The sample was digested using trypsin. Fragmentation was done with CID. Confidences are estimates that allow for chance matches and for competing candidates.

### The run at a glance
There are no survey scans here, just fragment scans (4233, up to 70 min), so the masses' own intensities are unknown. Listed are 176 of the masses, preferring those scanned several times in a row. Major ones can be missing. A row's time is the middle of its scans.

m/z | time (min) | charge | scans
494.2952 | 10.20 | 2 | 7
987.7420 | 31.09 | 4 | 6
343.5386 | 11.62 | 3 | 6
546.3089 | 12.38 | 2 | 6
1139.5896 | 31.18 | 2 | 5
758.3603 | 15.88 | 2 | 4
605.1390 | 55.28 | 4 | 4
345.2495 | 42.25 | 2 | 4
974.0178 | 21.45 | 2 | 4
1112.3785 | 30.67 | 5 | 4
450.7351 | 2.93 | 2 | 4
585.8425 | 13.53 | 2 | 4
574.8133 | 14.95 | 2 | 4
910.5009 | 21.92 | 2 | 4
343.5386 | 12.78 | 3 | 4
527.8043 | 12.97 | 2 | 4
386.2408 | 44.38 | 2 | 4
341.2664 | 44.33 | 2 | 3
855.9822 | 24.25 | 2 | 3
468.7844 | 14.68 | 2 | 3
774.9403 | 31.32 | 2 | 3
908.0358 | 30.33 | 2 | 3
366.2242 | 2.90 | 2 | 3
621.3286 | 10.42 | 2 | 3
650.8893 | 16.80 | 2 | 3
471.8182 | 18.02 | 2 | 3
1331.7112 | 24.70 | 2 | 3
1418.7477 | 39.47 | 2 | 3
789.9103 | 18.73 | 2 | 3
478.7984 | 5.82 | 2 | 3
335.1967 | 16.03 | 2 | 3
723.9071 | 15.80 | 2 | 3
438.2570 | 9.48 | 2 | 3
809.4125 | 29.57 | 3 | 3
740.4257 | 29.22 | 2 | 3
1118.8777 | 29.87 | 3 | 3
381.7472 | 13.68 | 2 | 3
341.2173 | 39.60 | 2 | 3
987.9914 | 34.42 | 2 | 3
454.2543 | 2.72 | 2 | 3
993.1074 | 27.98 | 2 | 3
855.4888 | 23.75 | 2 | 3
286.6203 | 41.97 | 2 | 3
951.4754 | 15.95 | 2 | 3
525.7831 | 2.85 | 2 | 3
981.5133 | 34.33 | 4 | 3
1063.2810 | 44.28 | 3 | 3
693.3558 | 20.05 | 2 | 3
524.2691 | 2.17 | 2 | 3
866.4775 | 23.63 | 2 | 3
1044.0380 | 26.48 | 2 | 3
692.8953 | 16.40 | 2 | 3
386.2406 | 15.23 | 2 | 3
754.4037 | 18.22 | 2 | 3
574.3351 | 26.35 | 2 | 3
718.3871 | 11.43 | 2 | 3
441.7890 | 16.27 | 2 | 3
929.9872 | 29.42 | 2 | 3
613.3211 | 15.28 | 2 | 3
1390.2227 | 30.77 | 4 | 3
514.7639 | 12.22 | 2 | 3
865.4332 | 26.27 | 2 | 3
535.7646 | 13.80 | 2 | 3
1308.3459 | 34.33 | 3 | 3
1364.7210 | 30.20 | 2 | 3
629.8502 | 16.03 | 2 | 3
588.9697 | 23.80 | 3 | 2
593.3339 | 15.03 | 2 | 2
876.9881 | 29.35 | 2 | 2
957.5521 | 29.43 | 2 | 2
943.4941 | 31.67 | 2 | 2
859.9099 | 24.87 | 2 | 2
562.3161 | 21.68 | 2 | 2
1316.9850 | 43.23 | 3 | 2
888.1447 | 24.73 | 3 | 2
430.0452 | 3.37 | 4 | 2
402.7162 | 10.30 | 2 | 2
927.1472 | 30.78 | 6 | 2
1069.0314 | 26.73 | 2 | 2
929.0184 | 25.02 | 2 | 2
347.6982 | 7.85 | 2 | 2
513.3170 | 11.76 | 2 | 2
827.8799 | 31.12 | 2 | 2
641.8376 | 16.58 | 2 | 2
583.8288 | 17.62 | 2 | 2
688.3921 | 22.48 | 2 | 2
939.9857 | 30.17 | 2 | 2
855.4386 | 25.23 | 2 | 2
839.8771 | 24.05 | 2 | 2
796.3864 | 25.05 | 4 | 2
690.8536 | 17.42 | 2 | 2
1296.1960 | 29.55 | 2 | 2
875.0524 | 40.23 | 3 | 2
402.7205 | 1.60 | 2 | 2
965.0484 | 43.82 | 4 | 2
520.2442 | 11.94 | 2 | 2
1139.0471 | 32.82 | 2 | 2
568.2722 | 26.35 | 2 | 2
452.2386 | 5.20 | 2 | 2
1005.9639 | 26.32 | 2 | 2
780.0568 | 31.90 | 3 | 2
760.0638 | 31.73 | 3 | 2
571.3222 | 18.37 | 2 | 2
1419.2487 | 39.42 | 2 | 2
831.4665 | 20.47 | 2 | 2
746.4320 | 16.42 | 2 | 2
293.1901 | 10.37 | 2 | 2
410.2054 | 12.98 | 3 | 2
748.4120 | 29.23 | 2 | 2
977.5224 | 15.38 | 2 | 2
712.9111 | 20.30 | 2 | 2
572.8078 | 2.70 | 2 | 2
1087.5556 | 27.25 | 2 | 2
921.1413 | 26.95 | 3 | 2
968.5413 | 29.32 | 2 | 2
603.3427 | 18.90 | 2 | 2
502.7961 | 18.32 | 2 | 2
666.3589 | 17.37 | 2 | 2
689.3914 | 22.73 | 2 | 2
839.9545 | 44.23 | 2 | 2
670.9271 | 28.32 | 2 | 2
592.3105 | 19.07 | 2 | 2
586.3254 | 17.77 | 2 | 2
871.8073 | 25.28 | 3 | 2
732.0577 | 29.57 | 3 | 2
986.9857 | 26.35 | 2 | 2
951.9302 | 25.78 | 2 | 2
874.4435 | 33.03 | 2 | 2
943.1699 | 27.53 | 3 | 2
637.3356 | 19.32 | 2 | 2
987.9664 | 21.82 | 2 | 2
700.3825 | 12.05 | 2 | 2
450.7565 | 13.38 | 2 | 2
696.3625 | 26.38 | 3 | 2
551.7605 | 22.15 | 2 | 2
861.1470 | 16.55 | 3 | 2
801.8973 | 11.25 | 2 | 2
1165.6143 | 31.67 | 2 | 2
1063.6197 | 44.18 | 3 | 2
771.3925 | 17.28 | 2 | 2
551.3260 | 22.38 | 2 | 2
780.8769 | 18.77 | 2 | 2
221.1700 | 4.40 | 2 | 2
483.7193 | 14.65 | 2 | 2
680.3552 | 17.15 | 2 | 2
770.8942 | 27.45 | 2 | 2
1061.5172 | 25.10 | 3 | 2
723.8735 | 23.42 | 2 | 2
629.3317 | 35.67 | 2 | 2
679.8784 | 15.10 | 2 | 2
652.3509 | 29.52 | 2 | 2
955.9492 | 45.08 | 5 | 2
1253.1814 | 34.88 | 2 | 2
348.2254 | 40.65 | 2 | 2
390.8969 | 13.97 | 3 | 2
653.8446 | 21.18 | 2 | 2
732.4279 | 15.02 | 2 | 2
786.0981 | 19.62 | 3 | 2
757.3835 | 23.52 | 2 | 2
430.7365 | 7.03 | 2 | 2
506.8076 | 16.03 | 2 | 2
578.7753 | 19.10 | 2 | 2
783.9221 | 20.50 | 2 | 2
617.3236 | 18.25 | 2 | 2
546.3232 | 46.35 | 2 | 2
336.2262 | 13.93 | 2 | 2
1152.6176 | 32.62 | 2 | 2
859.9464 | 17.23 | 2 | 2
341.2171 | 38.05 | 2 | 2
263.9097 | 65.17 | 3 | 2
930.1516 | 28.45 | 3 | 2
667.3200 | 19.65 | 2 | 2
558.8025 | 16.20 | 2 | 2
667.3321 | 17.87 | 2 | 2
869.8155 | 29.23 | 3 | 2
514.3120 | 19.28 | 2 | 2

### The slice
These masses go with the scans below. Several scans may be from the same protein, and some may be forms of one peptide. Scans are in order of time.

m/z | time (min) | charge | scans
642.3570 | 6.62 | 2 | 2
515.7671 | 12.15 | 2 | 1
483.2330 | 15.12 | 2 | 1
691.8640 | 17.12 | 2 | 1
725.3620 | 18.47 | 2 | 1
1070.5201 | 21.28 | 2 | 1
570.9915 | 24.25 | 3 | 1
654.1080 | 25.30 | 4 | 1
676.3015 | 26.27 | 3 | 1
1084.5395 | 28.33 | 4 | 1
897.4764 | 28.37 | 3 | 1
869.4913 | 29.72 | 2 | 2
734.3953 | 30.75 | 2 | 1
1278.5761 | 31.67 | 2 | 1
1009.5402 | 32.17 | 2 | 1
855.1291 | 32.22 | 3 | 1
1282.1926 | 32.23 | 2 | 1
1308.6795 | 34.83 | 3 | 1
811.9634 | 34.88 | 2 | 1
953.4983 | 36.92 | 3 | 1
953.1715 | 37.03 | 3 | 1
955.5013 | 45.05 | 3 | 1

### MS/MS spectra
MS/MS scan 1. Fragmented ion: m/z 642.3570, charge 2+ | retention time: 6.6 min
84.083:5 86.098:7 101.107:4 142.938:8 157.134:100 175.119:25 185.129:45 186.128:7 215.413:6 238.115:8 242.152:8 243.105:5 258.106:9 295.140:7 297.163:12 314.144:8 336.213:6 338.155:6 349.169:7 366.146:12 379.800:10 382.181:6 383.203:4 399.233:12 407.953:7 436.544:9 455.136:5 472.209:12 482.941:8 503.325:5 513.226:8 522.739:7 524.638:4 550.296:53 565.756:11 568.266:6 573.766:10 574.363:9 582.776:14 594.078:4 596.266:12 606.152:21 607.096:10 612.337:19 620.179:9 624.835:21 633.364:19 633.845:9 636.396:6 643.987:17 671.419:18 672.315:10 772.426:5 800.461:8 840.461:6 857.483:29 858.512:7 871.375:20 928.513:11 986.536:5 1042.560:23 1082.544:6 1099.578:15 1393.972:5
Candidate peptides:
  AIGNAGEPASIKR - very high
Assignments:
y1 +R: 175.119
y4 +SIK: 503.325
y5 +A: 574.363
y6 +P: 671.419
y6++: 336.213
y7 +E: 800.461
y8 +G: 857.483
y9 +A: 928.513
y10 +N: 1042.560
y11 +G: 1099.578
y11++: 550.296
b2 +AI: 185.129
b3 +G: 242.152
y8-NH3: 840.461
y11-NH3: 1082.544
b7-NH3: 596.266
a2: 157.134
prec-NH3++: 633.845
internal AGE: 258.106
immonium L/I: 86.098
immonium K: 101.107

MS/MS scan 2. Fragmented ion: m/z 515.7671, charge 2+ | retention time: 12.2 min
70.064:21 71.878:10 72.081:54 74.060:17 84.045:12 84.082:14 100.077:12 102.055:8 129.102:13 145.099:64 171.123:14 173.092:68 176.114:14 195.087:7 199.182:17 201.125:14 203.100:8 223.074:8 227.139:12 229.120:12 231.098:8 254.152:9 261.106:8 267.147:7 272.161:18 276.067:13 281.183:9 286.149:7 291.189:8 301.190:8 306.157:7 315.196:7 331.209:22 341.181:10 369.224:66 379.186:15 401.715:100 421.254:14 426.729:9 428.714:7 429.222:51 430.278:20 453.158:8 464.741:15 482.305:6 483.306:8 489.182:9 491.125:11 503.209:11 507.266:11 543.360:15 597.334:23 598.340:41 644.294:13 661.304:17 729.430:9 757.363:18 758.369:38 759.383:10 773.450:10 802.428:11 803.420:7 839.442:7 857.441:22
Candidate peptides:
  TAVEPVC[+57.0215]VR - high
Assignments:
y4++: 267.147
y6 +EP: 759.383
b2 +TA: 173.092
b3 +V: 272.161
b7: 757.363
b3-H2O: 254.152
a1: 74.060
a2: 145.099
immonium P: 70.064
immonium V: 72.081
immonium E-H2O: 84.045
immonium E: 102.055
Probably co-isolated: EETEIVVGR (2+, m/z 516.27): y3 331.209, y4 430.278, b4 489.182, y5 543.360, y7 773.450

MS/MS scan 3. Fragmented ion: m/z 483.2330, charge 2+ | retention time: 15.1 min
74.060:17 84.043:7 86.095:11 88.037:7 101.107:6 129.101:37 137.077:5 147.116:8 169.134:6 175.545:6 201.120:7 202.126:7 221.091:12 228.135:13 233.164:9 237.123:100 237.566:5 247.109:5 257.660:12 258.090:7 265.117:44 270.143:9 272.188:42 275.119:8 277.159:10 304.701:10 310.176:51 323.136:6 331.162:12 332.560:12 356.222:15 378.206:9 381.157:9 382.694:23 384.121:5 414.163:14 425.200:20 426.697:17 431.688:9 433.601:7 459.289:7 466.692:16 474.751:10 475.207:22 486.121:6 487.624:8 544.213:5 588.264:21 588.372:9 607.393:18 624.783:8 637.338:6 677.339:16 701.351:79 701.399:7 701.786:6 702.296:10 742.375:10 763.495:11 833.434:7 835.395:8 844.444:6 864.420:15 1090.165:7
Candidate peptides:
  TYLYDYK - very high
Assignments:
y2 +YK: 310.176
y3 +D: 425.200
y4 +Y: 588.264
y5 +L: 701.351
y6 +Y: 864.420
b2 +TY: 265.117
b3 +L: 378.206
y1-H2O: 129.101
b2-H2O: 247.109
a1: 74.060
a2: 237.123
immonium L/I: 86.095
immonium K: 101.107

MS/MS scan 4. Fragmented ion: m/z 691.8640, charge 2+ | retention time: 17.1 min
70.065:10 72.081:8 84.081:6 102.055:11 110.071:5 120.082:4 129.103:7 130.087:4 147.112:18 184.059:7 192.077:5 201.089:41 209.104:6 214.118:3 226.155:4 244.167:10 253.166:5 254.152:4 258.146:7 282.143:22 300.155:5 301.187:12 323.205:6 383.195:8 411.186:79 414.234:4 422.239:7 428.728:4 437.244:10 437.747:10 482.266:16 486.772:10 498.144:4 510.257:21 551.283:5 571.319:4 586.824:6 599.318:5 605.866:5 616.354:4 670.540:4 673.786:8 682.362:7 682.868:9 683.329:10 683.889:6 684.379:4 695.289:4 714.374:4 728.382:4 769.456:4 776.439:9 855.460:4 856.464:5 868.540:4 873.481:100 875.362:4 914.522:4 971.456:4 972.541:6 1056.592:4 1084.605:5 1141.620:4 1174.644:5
Candidate peptides:
  [-17.0265]-QVAEVPPKEFQK - very high
Assignments:
y1 +K: 147.112
y3 +FQ: 422.239
y4 +E: 551.283
y6 +PK: 776.439
y7 +P: 873.481
y7++: 437.244
y8 +V: 972.541
y8++: 486.772
y10++ +AE: 586.824
b3 +[-17.0265]-QVA: 282.143
b4 +E: 411.186
b5 +V: 510.257
y1-H2O: 129.103
y1-NH3: 130.087
y2-NH3: 258.146
y7-H2O: 855.460
y7-NH3: 856.464
y7-NH3++: 428.728
a3: 254.152
a4: 383.195
prec-H2O++: 682.868
internal PK: 226.155
internal VAE: 300.155
internal PPK: 323.205
internal PPKEF: 599.318
immonium P: 70.065
immonium V: 72.081
immonium K-NH3: 84.081
immonium E: 102.055
immonium F: 120.082
y7++ isotope: 437.747

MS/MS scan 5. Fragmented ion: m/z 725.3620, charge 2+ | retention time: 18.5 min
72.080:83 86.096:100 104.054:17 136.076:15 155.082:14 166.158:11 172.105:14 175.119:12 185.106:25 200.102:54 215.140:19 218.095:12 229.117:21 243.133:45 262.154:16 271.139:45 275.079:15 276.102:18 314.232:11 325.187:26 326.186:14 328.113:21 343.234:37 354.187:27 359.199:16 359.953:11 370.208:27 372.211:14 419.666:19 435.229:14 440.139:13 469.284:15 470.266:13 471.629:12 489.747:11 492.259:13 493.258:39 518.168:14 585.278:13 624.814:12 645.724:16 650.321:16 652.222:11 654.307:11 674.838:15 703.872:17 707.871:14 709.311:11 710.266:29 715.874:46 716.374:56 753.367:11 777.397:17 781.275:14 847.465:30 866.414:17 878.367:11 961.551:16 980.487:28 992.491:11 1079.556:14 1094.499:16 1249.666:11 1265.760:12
Candidate peptides:
  EILNMAQYQPSR - very high
Assignments:
y1 +R: 175.119
y2 +S: 262.154
y3 +P: 359.199
y5 +YQ: 650.321
y9: 1094.499
b2 +EI: 243.133
b4 +LN: 470.266
a2: 215.140
immonium L/I: 86.096
immonium M: 104.054
immonium Y: 136.076

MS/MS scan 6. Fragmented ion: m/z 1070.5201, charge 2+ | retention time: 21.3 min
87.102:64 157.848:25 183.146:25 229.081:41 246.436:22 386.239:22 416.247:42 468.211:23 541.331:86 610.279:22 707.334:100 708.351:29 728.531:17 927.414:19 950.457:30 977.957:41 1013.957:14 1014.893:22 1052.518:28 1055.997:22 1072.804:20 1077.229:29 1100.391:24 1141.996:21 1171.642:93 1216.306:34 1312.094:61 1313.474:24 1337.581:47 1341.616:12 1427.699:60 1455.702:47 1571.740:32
Candidate peptides:
  LQDLVETTYEQLPSDAPAK with a sodium ion in place of a proton (+21.982 Da) (unlocalised) - low
Assignments:
y4: 386.239
y6 +SD[+21.9819]: 610.279
y7 +P: 707.334
y12: 1341.616
y14 +ET: 1571.740

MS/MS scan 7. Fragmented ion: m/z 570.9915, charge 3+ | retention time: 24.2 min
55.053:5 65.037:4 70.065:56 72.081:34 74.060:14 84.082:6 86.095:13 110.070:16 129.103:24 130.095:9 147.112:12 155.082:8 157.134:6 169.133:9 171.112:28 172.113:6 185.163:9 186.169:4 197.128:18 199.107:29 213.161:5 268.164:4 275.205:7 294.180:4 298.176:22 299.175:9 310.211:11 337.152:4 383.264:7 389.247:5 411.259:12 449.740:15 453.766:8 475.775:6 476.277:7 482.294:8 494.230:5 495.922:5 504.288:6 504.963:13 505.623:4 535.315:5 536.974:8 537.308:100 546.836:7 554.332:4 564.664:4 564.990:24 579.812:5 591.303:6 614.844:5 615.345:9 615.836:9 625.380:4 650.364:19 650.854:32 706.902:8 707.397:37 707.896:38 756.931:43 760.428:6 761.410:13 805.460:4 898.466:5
Candidate peptides:
  TPVLAAFLHGISN[+0.9840]NKK - high
  TPVLAAFLHGISNN[+0.9840]KK - very low
The doubt is over which residue is modified.
Assignments for the first candidate:
y1 +K: 147.112
y1++: 74.060
y2 +K: 275.205
y3 +N: 389.247
y4 +N[+0.9840]: 504.288
y5 +S: 591.303
y7 +GI: 761.410
y8 +H: 898.466
y8++: 449.740
y10++ +FL: 579.812
y11++ +A: 615.345
y12++ +A: 650.854
y13++ +L: 707.397
y14++ +V: 756.931
y15++ +P: 805.460
y15+++: 537.308
b2 +TP: 199.107
b3 +V: 298.176
b4 +L: 411.259
b5 +A: 482.294
b9++: 475.775
y1-H2O: 129.103
b6-H2O: 535.315
a2: 171.112
a4: 383.264
prec-H2O+++: 564.990
internal PV-CO: 169.133
internal VL-CO: 185.163
internal PV: 197.128
internal VL: 213.161
internal PVL: 310.211
immonium P: 70.065
immonium V: 72.081
immonium L/I: 86.095
immonium H: 110.070
a2 isotope: 172.113
y13++ isotope: 707.896

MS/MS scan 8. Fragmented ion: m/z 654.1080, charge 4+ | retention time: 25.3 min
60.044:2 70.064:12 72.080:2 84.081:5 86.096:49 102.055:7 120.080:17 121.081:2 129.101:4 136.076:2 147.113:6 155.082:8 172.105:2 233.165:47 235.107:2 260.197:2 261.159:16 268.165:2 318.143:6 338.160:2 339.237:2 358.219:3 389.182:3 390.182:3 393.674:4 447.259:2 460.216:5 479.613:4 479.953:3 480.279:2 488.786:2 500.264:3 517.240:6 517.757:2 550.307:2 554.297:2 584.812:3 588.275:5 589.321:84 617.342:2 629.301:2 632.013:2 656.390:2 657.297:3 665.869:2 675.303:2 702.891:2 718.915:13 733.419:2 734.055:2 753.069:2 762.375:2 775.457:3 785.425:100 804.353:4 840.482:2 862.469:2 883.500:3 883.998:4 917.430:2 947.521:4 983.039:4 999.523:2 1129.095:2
Candidate peptides:
  FLPGYAAGASELPLKVHETAVMALK - very high
Assignments:
y1 +K: 147.113
y2 +L: 260.197
y7: 733.419
y8 +E: 862.469
y9 +H: 999.523
y9++: 500.264
y12+++ +LKV: 447.259
y13++ +P: 718.915
y13+++: 479.613
y14++ +L: 775.457
y16++ +SE: 883.500
y18++ +GA: 947.521
y18+++: 632.013
y19++ +A: 983.039
y24++++: 617.342
b2 +FL: 261.159
b3 +P: 358.219
b23+++: 785.425
y1-H2O: 129.101
a2: 233.165
internal PG: 155.082
internal YA: 235.107
internal LPG: 268.165
internal PGY: 318.143
internal PLK: 339.237
internal PGYA: 389.182
internal PGYAA: 460.216
internal PGYAAG: 517.240
immonium S: 60.044
immonium P: 70.064
immonium V: 72.080
immonium K-NH3: 84.081
immonium L/I: 86.096
immonium E: 102.055
immonium F: 120.080
immonium Y: 136.076
y16++ isotope: 883.998

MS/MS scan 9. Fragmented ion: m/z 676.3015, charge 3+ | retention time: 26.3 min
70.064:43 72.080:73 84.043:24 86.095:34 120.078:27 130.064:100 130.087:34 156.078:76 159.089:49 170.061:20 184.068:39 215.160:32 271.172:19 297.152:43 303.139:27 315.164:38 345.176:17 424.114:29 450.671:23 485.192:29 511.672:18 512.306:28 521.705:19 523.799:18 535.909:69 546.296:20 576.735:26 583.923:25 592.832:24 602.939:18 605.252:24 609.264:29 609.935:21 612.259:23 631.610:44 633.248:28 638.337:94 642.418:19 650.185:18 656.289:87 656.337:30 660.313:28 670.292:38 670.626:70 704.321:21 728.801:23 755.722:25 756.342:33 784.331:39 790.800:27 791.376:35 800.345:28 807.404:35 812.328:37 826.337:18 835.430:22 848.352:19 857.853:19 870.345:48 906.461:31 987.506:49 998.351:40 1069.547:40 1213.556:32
Candidate peptides: no reliable match

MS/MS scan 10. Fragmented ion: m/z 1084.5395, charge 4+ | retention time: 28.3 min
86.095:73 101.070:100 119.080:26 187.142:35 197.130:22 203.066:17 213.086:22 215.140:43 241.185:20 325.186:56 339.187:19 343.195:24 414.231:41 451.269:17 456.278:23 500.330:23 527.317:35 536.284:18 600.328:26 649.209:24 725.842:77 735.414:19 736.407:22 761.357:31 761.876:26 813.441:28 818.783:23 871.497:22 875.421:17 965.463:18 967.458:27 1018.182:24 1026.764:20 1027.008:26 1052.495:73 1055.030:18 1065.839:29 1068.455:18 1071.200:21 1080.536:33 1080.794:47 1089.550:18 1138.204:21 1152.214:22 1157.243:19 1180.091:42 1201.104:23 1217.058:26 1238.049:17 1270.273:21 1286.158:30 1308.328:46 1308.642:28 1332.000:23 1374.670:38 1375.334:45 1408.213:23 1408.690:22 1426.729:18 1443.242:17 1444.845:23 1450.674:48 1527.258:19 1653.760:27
Candidate peptides:
  LTQALTGQLSIPIKFEYSN[+0.9840]GHVGNLMAPDSVSDDGLNIYR - low
  LTQALTGQLSIPIKFEYSNGHVGN[+0.9840]LMAPDSVSDDGLNIYR - very low
The doubt is over which residue is modified.
Assignments for the first candidate:
y3 +IYR: 451.269
y6 +GLN: 735.414
y8 +DD: 965.463
y9 +S: 1052.495
y13: 1450.674
y13++: 725.842
y14++ +A: 761.357
y35+++: 1270.273
b2 +LT: 215.140
b3 +Q: 343.195
b4 +A: 414.231
b5 +L: 527.317
b8 +TGQ: 813.441
b27++: 1443.242
b2-H2O: 197.130
b3-H2O: 325.186
a2: 187.142
immonium L/I: 86.095
immonium Q: 101.070

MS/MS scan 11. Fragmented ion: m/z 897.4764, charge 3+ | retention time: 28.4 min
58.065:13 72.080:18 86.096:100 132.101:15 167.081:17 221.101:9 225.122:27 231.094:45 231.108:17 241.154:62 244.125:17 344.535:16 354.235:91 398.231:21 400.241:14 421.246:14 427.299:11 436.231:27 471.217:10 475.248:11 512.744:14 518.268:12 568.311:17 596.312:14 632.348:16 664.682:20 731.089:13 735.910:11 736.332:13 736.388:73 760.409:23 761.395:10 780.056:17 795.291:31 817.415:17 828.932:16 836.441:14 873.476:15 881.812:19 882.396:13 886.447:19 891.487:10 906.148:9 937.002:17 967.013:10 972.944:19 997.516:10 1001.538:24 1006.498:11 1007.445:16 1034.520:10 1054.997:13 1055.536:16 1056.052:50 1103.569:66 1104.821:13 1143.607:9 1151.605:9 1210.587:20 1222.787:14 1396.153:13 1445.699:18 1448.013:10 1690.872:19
Candidate peptides:
  [+27.9949]-IVLMPVHTDADIDKIQLEIQAGSR - low
Assignments:
y5: 518.268
y7 +EI: 760.409
y8 +L: 873.476
y9 +Q: 1001.538
y13++: 735.910
y16++ +DAD: 886.447
y17++ +T: 937.002
y20++ +PVH: 1103.569
b2 +[+27.9949]-IV: 241.154
b3 +L: 354.235
b9: 1034.520
b15-H2O++: 836.441
prec-H2O+++: 891.487
immonium V: 72.080
immonium L/I: 86.096

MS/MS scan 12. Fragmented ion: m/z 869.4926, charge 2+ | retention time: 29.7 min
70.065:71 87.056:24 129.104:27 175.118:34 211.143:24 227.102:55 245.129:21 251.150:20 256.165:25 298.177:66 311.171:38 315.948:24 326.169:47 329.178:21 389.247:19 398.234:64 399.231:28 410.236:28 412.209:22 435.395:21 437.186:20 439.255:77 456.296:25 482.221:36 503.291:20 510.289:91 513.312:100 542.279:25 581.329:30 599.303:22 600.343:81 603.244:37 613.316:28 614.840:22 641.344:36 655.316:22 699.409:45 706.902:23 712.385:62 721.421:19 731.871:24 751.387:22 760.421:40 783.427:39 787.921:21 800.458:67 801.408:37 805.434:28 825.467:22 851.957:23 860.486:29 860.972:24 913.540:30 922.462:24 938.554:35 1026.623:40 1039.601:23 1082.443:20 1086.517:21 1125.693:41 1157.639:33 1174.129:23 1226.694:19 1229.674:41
Candidate peptides:
  [+27.9949]-TPVLAAFLHGISNNKK - high
Assignments:
y3 +NKK: 389.247
y4 +N: 503.291
y7 +GIS: 760.421
y10 +FLH: 1157.639
y11++ +A: 614.840
y13++ +LA: 706.902
b2 +[+27.9949]-TP: 227.102
b3 +V: 326.169
b4 +L: 439.255
b5 +A: 510.289
b6 +A: 581.329
b15-NH3++: 787.921
a3: 298.177
prec-H2O++: 860.486
prec-NH3++: 860.972
internal LAA: 256.165
immonium P: 70.065

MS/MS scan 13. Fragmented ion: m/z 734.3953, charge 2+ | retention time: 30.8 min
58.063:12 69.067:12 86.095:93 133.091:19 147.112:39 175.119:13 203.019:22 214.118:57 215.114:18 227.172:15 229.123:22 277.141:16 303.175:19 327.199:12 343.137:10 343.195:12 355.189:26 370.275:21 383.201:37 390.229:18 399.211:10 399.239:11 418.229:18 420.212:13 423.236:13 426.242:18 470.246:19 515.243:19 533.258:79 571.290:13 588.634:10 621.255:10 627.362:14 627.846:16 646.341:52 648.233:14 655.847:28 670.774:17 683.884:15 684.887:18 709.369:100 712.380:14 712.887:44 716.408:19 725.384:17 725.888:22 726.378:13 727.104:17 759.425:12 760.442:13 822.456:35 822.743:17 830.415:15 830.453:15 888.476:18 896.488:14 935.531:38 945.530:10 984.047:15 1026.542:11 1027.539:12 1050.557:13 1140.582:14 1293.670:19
Candidate peptides:
  [+27.9949]-YLLDLLPAAASHR - high
Assignments:
y1 +R: 175.119
y3 +SH: 399.211
y4 +A: 470.246
y7 +PAA: 709.369
y7++: 355.189
y8 +L: 822.456
y9 +L: 935.531
y10 +D: 1050.557
b3 +[+27.9949]-YLL: 418.229
b4 +D: 533.258
b5 +L: 646.341
b6 +L: 759.425
b12: 1293.670
b4-H2O: 515.243
prec-H2O++: 725.384
prec-NH3++: 725.888
internal AAA: 214.118
internal LL: 227.172
immonium L/I: 86.095

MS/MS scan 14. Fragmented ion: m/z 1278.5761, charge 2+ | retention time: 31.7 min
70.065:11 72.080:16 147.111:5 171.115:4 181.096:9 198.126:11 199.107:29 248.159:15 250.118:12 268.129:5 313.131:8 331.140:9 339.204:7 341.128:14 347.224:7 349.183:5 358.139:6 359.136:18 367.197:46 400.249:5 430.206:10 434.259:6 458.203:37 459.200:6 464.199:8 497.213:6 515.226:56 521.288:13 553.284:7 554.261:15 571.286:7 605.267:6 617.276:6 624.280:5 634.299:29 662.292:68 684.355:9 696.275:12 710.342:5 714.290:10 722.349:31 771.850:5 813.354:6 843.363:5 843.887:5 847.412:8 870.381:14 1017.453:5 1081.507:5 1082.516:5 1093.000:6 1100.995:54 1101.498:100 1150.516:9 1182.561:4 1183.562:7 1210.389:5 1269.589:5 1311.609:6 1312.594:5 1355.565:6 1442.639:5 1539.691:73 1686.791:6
Candidate peptides:
  C[+39.9949]IVPTC[+57.0215]VGFPMETSFYYSSVTK - moderate
Assignments:
y1 +K: 147.111
y2 +T: 248.159
y3 +V: 347.224
y4 +S: 434.259
y5 +S: 521.288
y6 +Y: 684.355
y7 +Y: 847.412
y9 +SF: 1081.507
y10 +T: 1182.561
y11 +E: 1311.609
y12 +M: 1442.639
y13 +P: 1539.691
y14 +F: 1686.791
y14++: 843.887
y19++: 1100.995
y20++ +V: 1150.516
b5: 554.261
b6 +C[+57.0215]: 714.290
b7 +V: 813.354
b8 +G: 870.381
b9 +F: 1017.453
b6-H2O: 696.275
prec-H2O++: 1269.589
internal PTC[+57.0215]-H2O: 341.128
internal PME: 358.139
internal PTC[+57.0215]: 359.136
internal VPTC[+57.0215]: 458.203
internal PTC[+57.0215]VG: 515.226
internal PTC[+57.0215]VGF: 662.292
immonium P: 70.065
immonium V: 72.080
y9 isotope: 1082.516
y19++ isotope: 1101.498

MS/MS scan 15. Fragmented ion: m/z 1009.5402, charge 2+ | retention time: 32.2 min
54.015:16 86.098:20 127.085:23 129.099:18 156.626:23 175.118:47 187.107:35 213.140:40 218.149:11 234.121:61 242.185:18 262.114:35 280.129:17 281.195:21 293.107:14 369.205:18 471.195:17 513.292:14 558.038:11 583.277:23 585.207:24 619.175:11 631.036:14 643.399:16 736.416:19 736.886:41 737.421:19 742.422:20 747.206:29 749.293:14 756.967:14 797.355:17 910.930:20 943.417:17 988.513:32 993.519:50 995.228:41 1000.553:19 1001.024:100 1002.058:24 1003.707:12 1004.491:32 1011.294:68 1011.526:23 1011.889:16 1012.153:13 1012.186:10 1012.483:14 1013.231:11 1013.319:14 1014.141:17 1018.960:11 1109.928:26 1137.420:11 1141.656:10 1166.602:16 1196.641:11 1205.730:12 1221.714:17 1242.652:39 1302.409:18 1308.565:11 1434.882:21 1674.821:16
Candidate peptides: no peptide assigned

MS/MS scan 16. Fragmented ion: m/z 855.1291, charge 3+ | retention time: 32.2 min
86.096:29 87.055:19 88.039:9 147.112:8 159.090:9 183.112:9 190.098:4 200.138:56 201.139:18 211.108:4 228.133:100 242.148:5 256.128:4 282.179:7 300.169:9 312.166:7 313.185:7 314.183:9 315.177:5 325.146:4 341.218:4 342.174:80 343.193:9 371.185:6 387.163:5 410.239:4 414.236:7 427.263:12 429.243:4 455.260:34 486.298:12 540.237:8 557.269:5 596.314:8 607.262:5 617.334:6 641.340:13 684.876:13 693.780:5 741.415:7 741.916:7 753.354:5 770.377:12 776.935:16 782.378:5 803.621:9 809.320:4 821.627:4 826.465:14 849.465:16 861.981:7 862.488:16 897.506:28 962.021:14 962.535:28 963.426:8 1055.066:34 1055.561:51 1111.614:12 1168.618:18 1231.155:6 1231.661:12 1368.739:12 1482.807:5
Candidate peptides:
  NLNIWEAAVALPLAFHSVMPNKK - very high
Assignments:
y1 +K: 147.112
y4 +PNK: 486.298
y5 +M: 617.334
y12: 1368.739
y12++: 684.876
y13++ +L: 741.415
y14++ +A: 776.935
y15++ +V: 826.465
y16++ +A: 861.981
y17++ +A: 897.506
y18++ +E: 962.021
y19++ +W: 1055.066
y20++ +I: 1111.614
y21++ +N: 1168.618
b2 +NL: 228.133
b3 +N: 342.174
b4 +I: 455.260
b5 +W: 641.340
b6 +E: 770.377
b2-NH3: 211.108
b3-NH3: 325.146
b6-NH3: 753.354
a1: 87.055
a2: 200.138
a3: 314.183
a4: 427.263
prec-NH3+++: 849.465
internal AAV: 242.148
internal ALP: 282.179
internal IW: 300.169
internal AAVA: 313.185
internal LNI: 341.218
internal WEA: 387.163
immonium L/I: 86.096
immonium W: 159.090
a2 isotope: 201.139
y13++ isotope: 741.916
y19++ isotope: 1055.561

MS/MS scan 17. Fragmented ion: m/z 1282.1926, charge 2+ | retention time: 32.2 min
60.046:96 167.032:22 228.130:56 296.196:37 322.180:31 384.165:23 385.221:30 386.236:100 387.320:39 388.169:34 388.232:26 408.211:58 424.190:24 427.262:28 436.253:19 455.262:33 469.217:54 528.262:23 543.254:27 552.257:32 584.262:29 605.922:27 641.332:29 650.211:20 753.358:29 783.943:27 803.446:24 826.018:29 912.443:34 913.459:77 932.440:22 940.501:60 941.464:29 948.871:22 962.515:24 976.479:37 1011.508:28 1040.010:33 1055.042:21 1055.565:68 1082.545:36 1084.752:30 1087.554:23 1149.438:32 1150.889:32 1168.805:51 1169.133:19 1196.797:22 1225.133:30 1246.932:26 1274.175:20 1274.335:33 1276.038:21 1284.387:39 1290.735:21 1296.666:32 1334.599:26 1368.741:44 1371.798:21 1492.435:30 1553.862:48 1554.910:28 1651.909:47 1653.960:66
Same neutral mass as scan 16, in a different charge state and at about the same time. Shared peaks include that scan's b2, b4, b5, y12 and y19++.
Candidate peptides:
  NLNIWEAAVALPLAFHSVMPNKK - high
Assignments:
y8: 940.501
y9 +F: 1087.554
y12 +PLA: 1368.741
y15 +VAL: 1651.909
y19++: 1055.042
b2 +NL: 228.130
b4 +NI: 455.262
b5 +W: 641.332
b8 +EAA: 912.443
b9 +V: 1011.508
b10 +A: 1082.545
a4: 427.262

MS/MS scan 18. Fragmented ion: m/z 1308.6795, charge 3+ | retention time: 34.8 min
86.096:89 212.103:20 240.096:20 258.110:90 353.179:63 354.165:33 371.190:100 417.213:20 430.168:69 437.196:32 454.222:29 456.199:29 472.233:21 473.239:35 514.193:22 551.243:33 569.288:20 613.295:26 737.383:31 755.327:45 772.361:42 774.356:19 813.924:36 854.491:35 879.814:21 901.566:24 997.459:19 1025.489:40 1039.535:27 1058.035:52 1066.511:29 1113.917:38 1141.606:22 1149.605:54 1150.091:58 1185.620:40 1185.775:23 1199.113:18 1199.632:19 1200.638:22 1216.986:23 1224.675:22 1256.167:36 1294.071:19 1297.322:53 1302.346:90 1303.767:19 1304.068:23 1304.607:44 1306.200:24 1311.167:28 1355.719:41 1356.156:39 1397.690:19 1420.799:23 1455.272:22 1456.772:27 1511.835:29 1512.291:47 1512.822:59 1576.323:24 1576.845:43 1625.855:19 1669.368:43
Candidate peptides:
  QELTNWEIAQTVLVALHSSSPTQ[+0.9840]EVMEEATLIVKK - very low
  QELTNWEIAQTVLVALHSSSPTQEVMEEATLIVKK via the M+1 peak - very low
  QELTN[+0.9840]WEIAQTVLVALHSSSPTQEVMEEATLIVKK - very low
Assignments for the first candidate:
y8: 901.566
y19++: 1058.035
y21++ +AL: 1150.091
y22++ +V: 1199.632
y23++ +L: 1256.167
y28++: 1512.291
y29++ +E: 1576.845
b2 +QE: 258.110
b3 +L: 371.190
b4 +T: 472.233
b6 +NW: 772.361
b14: 1625.855
y21-NH3++: 1141.606
b2-H2O: 240.096
b3-H2O: 353.179
b3-NH3: 354.165
b4-H2O: 454.222
b6-NH3: 755.327
b8-NH3: 997.459
internal NWE: 430.168
immonium L/I: 86.096

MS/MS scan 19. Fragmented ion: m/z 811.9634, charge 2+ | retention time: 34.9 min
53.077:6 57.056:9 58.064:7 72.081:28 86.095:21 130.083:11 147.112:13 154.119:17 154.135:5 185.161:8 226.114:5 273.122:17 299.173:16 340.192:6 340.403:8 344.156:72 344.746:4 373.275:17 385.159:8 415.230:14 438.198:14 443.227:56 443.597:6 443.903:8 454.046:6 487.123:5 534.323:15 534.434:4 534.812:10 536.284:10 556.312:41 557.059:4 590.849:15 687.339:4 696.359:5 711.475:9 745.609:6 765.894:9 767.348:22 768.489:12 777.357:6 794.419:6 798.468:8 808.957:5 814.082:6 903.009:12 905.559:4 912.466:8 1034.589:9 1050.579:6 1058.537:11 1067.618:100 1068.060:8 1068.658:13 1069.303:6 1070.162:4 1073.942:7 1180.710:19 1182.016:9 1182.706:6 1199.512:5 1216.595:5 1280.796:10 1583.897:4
Candidate peptides:
  [+27.9949]-FPAVLPQMPLQLIK - high
Assignments:
y1 +K: 147.112
y3 +LI: 373.275
y6 +PLQ: 711.475
y9 +PQM: 1067.618
y9++: 534.323
y10 +L: 1180.710
y10++: 590.849
b2 +[+27.9949]-FP: 273.122
b3 +A: 344.156
b4 +V: 443.227
b5 +L: 556.312
b8 +PQM: 912.466
a4: 415.230
immonium V: 72.081
immonium L/I: 86.095

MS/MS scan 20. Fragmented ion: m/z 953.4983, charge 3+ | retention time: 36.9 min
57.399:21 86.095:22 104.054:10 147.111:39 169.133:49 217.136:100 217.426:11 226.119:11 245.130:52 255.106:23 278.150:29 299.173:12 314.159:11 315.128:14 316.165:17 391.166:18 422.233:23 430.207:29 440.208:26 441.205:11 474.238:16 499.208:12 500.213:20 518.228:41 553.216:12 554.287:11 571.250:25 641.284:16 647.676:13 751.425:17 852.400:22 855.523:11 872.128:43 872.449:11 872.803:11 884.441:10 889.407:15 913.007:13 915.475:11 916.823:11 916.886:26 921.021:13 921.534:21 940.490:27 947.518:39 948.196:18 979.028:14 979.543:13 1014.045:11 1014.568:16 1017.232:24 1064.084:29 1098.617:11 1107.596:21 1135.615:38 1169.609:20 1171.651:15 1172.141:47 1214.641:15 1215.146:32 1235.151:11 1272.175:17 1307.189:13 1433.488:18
Candidate peptides:
  LMAN[+0.9840]SAGSVADLVEVGIRVEGLADVIMK - low
  LMANSAGSVADLVEVGIRVEGLADVIMK via the M+1 peak - very low
Deamidation and a 13C precursor both add about 1 Da.
Assignments for the first candidate:
y1 +K: 147.111
y2 +M: 278.150
y17++: 921.021
y19++ +AD: 1014.045
y22++ +GSV: 1135.615
y24++ +SA: 1214.641
y25++ +N[+0.9840]: 1272.175
b2 +LM: 245.130
b3 +A: 316.165
b5 +N[+0.9840]S: 518.228
b5-H2O: 500.213
b6-H2O: 571.250
b18-NH3++: 884.441
a2: 217.136
immonium L/I: 86.095
immonium M: 104.054
y24++ isotope: 1215.146

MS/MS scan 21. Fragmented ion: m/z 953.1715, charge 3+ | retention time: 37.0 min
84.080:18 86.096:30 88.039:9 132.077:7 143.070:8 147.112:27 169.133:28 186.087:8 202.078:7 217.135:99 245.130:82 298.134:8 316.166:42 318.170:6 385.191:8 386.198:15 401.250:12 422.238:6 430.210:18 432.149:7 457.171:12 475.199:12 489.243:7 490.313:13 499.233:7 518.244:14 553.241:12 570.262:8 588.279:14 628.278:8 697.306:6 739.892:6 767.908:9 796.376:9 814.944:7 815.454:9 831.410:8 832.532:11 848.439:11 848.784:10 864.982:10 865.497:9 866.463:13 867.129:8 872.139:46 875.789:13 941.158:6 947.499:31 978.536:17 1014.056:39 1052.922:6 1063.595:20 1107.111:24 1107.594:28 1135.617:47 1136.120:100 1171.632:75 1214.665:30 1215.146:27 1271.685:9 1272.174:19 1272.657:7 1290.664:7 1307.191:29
Candidate peptides:
  LMANSAGSVADLVEVGIRVEGLADVIMK - high
Assignments:
y1 +K: 147.112
y4 +VIM: 490.313
y15++: 814.944
y18++ +DLV: 978.536
y19++ +A: 1014.056
y20++ +V: 1063.595
y21++ +S: 1107.111
y22++ +G: 1135.617
y24++ +SA: 1214.665
y25++ +N: 1271.685
y26++ +A: 1307.191
b2 +LM: 245.130
b3 +A: 316.166
b4 +N: 430.210
b6 +SA: 588.279
b9 +GSV: 831.410
b26++: 1290.664
b5-H2O: 499.233
b6-H2O: 570.262
b7-NH3: 628.278
a2: 217.135
prec-NH3+++: 947.499
internal AN: 186.087
immonium K-NH3: 84.080
immonium L/I: 86.096
immonium D: 88.039
y22++ isotope: 1136.120

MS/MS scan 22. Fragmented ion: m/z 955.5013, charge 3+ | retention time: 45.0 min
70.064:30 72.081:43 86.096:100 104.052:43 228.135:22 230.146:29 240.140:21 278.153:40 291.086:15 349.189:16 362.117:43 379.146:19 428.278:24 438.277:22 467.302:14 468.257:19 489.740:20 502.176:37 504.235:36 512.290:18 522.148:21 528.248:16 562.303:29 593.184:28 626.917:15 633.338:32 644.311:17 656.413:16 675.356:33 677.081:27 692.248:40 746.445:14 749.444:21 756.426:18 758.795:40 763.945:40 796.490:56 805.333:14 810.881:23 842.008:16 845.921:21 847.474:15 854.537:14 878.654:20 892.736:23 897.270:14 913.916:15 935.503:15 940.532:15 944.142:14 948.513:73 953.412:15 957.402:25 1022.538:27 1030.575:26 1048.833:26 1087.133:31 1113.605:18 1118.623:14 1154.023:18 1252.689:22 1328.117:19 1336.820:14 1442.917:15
Candidate peptides:
  [+27.9949]-MMAC[+57.0215]AVIFETRPALALITTIANVAMK - high
Assignments:
y2 +MK: 278.153
y3 +A: 349.189
y5 +NV: 562.303
y6 +A: 633.338
y8 +TI: 847.474
y9 +T: 948.513
y15++: 763.945
y16++ +R: 842.008
y19++ +FET: 1030.575
y20++ +I: 1087.133
b2 +[+27.9949]-MM: 291.086
b3 +A: 362.117
b4 +C[+57.0215]: 522.148
b5 +A: 593.184
b6 +V: 692.248
b7 +I: 805.333
b15++: 845.921
internal RPAL: 438.277
immonium P: 70.064
immonium V: 72.081
immonium L/I: 86.096
immonium M: 104.052

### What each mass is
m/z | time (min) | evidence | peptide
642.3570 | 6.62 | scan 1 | AIGNAGEPASIKR
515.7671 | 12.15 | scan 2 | TAVEPVC[+57.0215]VR
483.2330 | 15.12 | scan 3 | TYLYDYK
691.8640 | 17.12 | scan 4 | [-17.0265]-QVAEVPPKEFQK
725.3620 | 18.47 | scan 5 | EILNMAQYQPSR
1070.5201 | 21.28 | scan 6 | LQDLVETTYEQLPSDAPAK plus a sodium ion in place of a proton (+21.982 Da), site not determined (only a guess)
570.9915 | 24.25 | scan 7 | TPVLAAFLHGISN[+0.9840]NKK (site uncertain)
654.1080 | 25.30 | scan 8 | FLPGYAAGASELPLKVHETAVMALK
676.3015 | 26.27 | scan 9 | unknown
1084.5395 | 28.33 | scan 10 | LTQALTGQLSIPIKFEYSN[+0.9840]GHVGNLMAPDSVSDDGLNIYR (uncertain)
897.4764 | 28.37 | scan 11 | [+27.9949]-IVLMPVHTDADIDKIQLEIQAGSR (only a guess)
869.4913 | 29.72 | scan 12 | [+27.9949]-TPVLAAFLHGISNNKK
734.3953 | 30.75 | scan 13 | [+27.9949]-YLLDLLPAAASHR
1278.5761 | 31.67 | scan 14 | C[+39.9949]IVPTC[+57.0215]VGFPMETSFYYSSVTK (uncertain)
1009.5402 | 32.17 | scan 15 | unknown
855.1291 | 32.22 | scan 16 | NLNIWEAAVALPLAFHSVMPNKK
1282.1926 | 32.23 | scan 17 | NLNIWEAAVALPLAFHSVMPNKK
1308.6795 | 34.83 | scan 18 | QELTNWEIAQTVLVALHSSSPTQ[+0.9840]EVMEEATLIVKK (only a guess)
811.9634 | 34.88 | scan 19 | [+27.9949]-FPAVLPQMPLQLIK
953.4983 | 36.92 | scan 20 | LMAN[+0.9840]SAGSVADLVEVGIRVEGLADVIMK (only a guess)
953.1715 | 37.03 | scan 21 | LMANSAGSVADLVEVGIRVEGLADVIMK
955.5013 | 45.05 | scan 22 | [+27.9949]-MMAC[+57.0215]AVIFETRPALALITTIANVAMK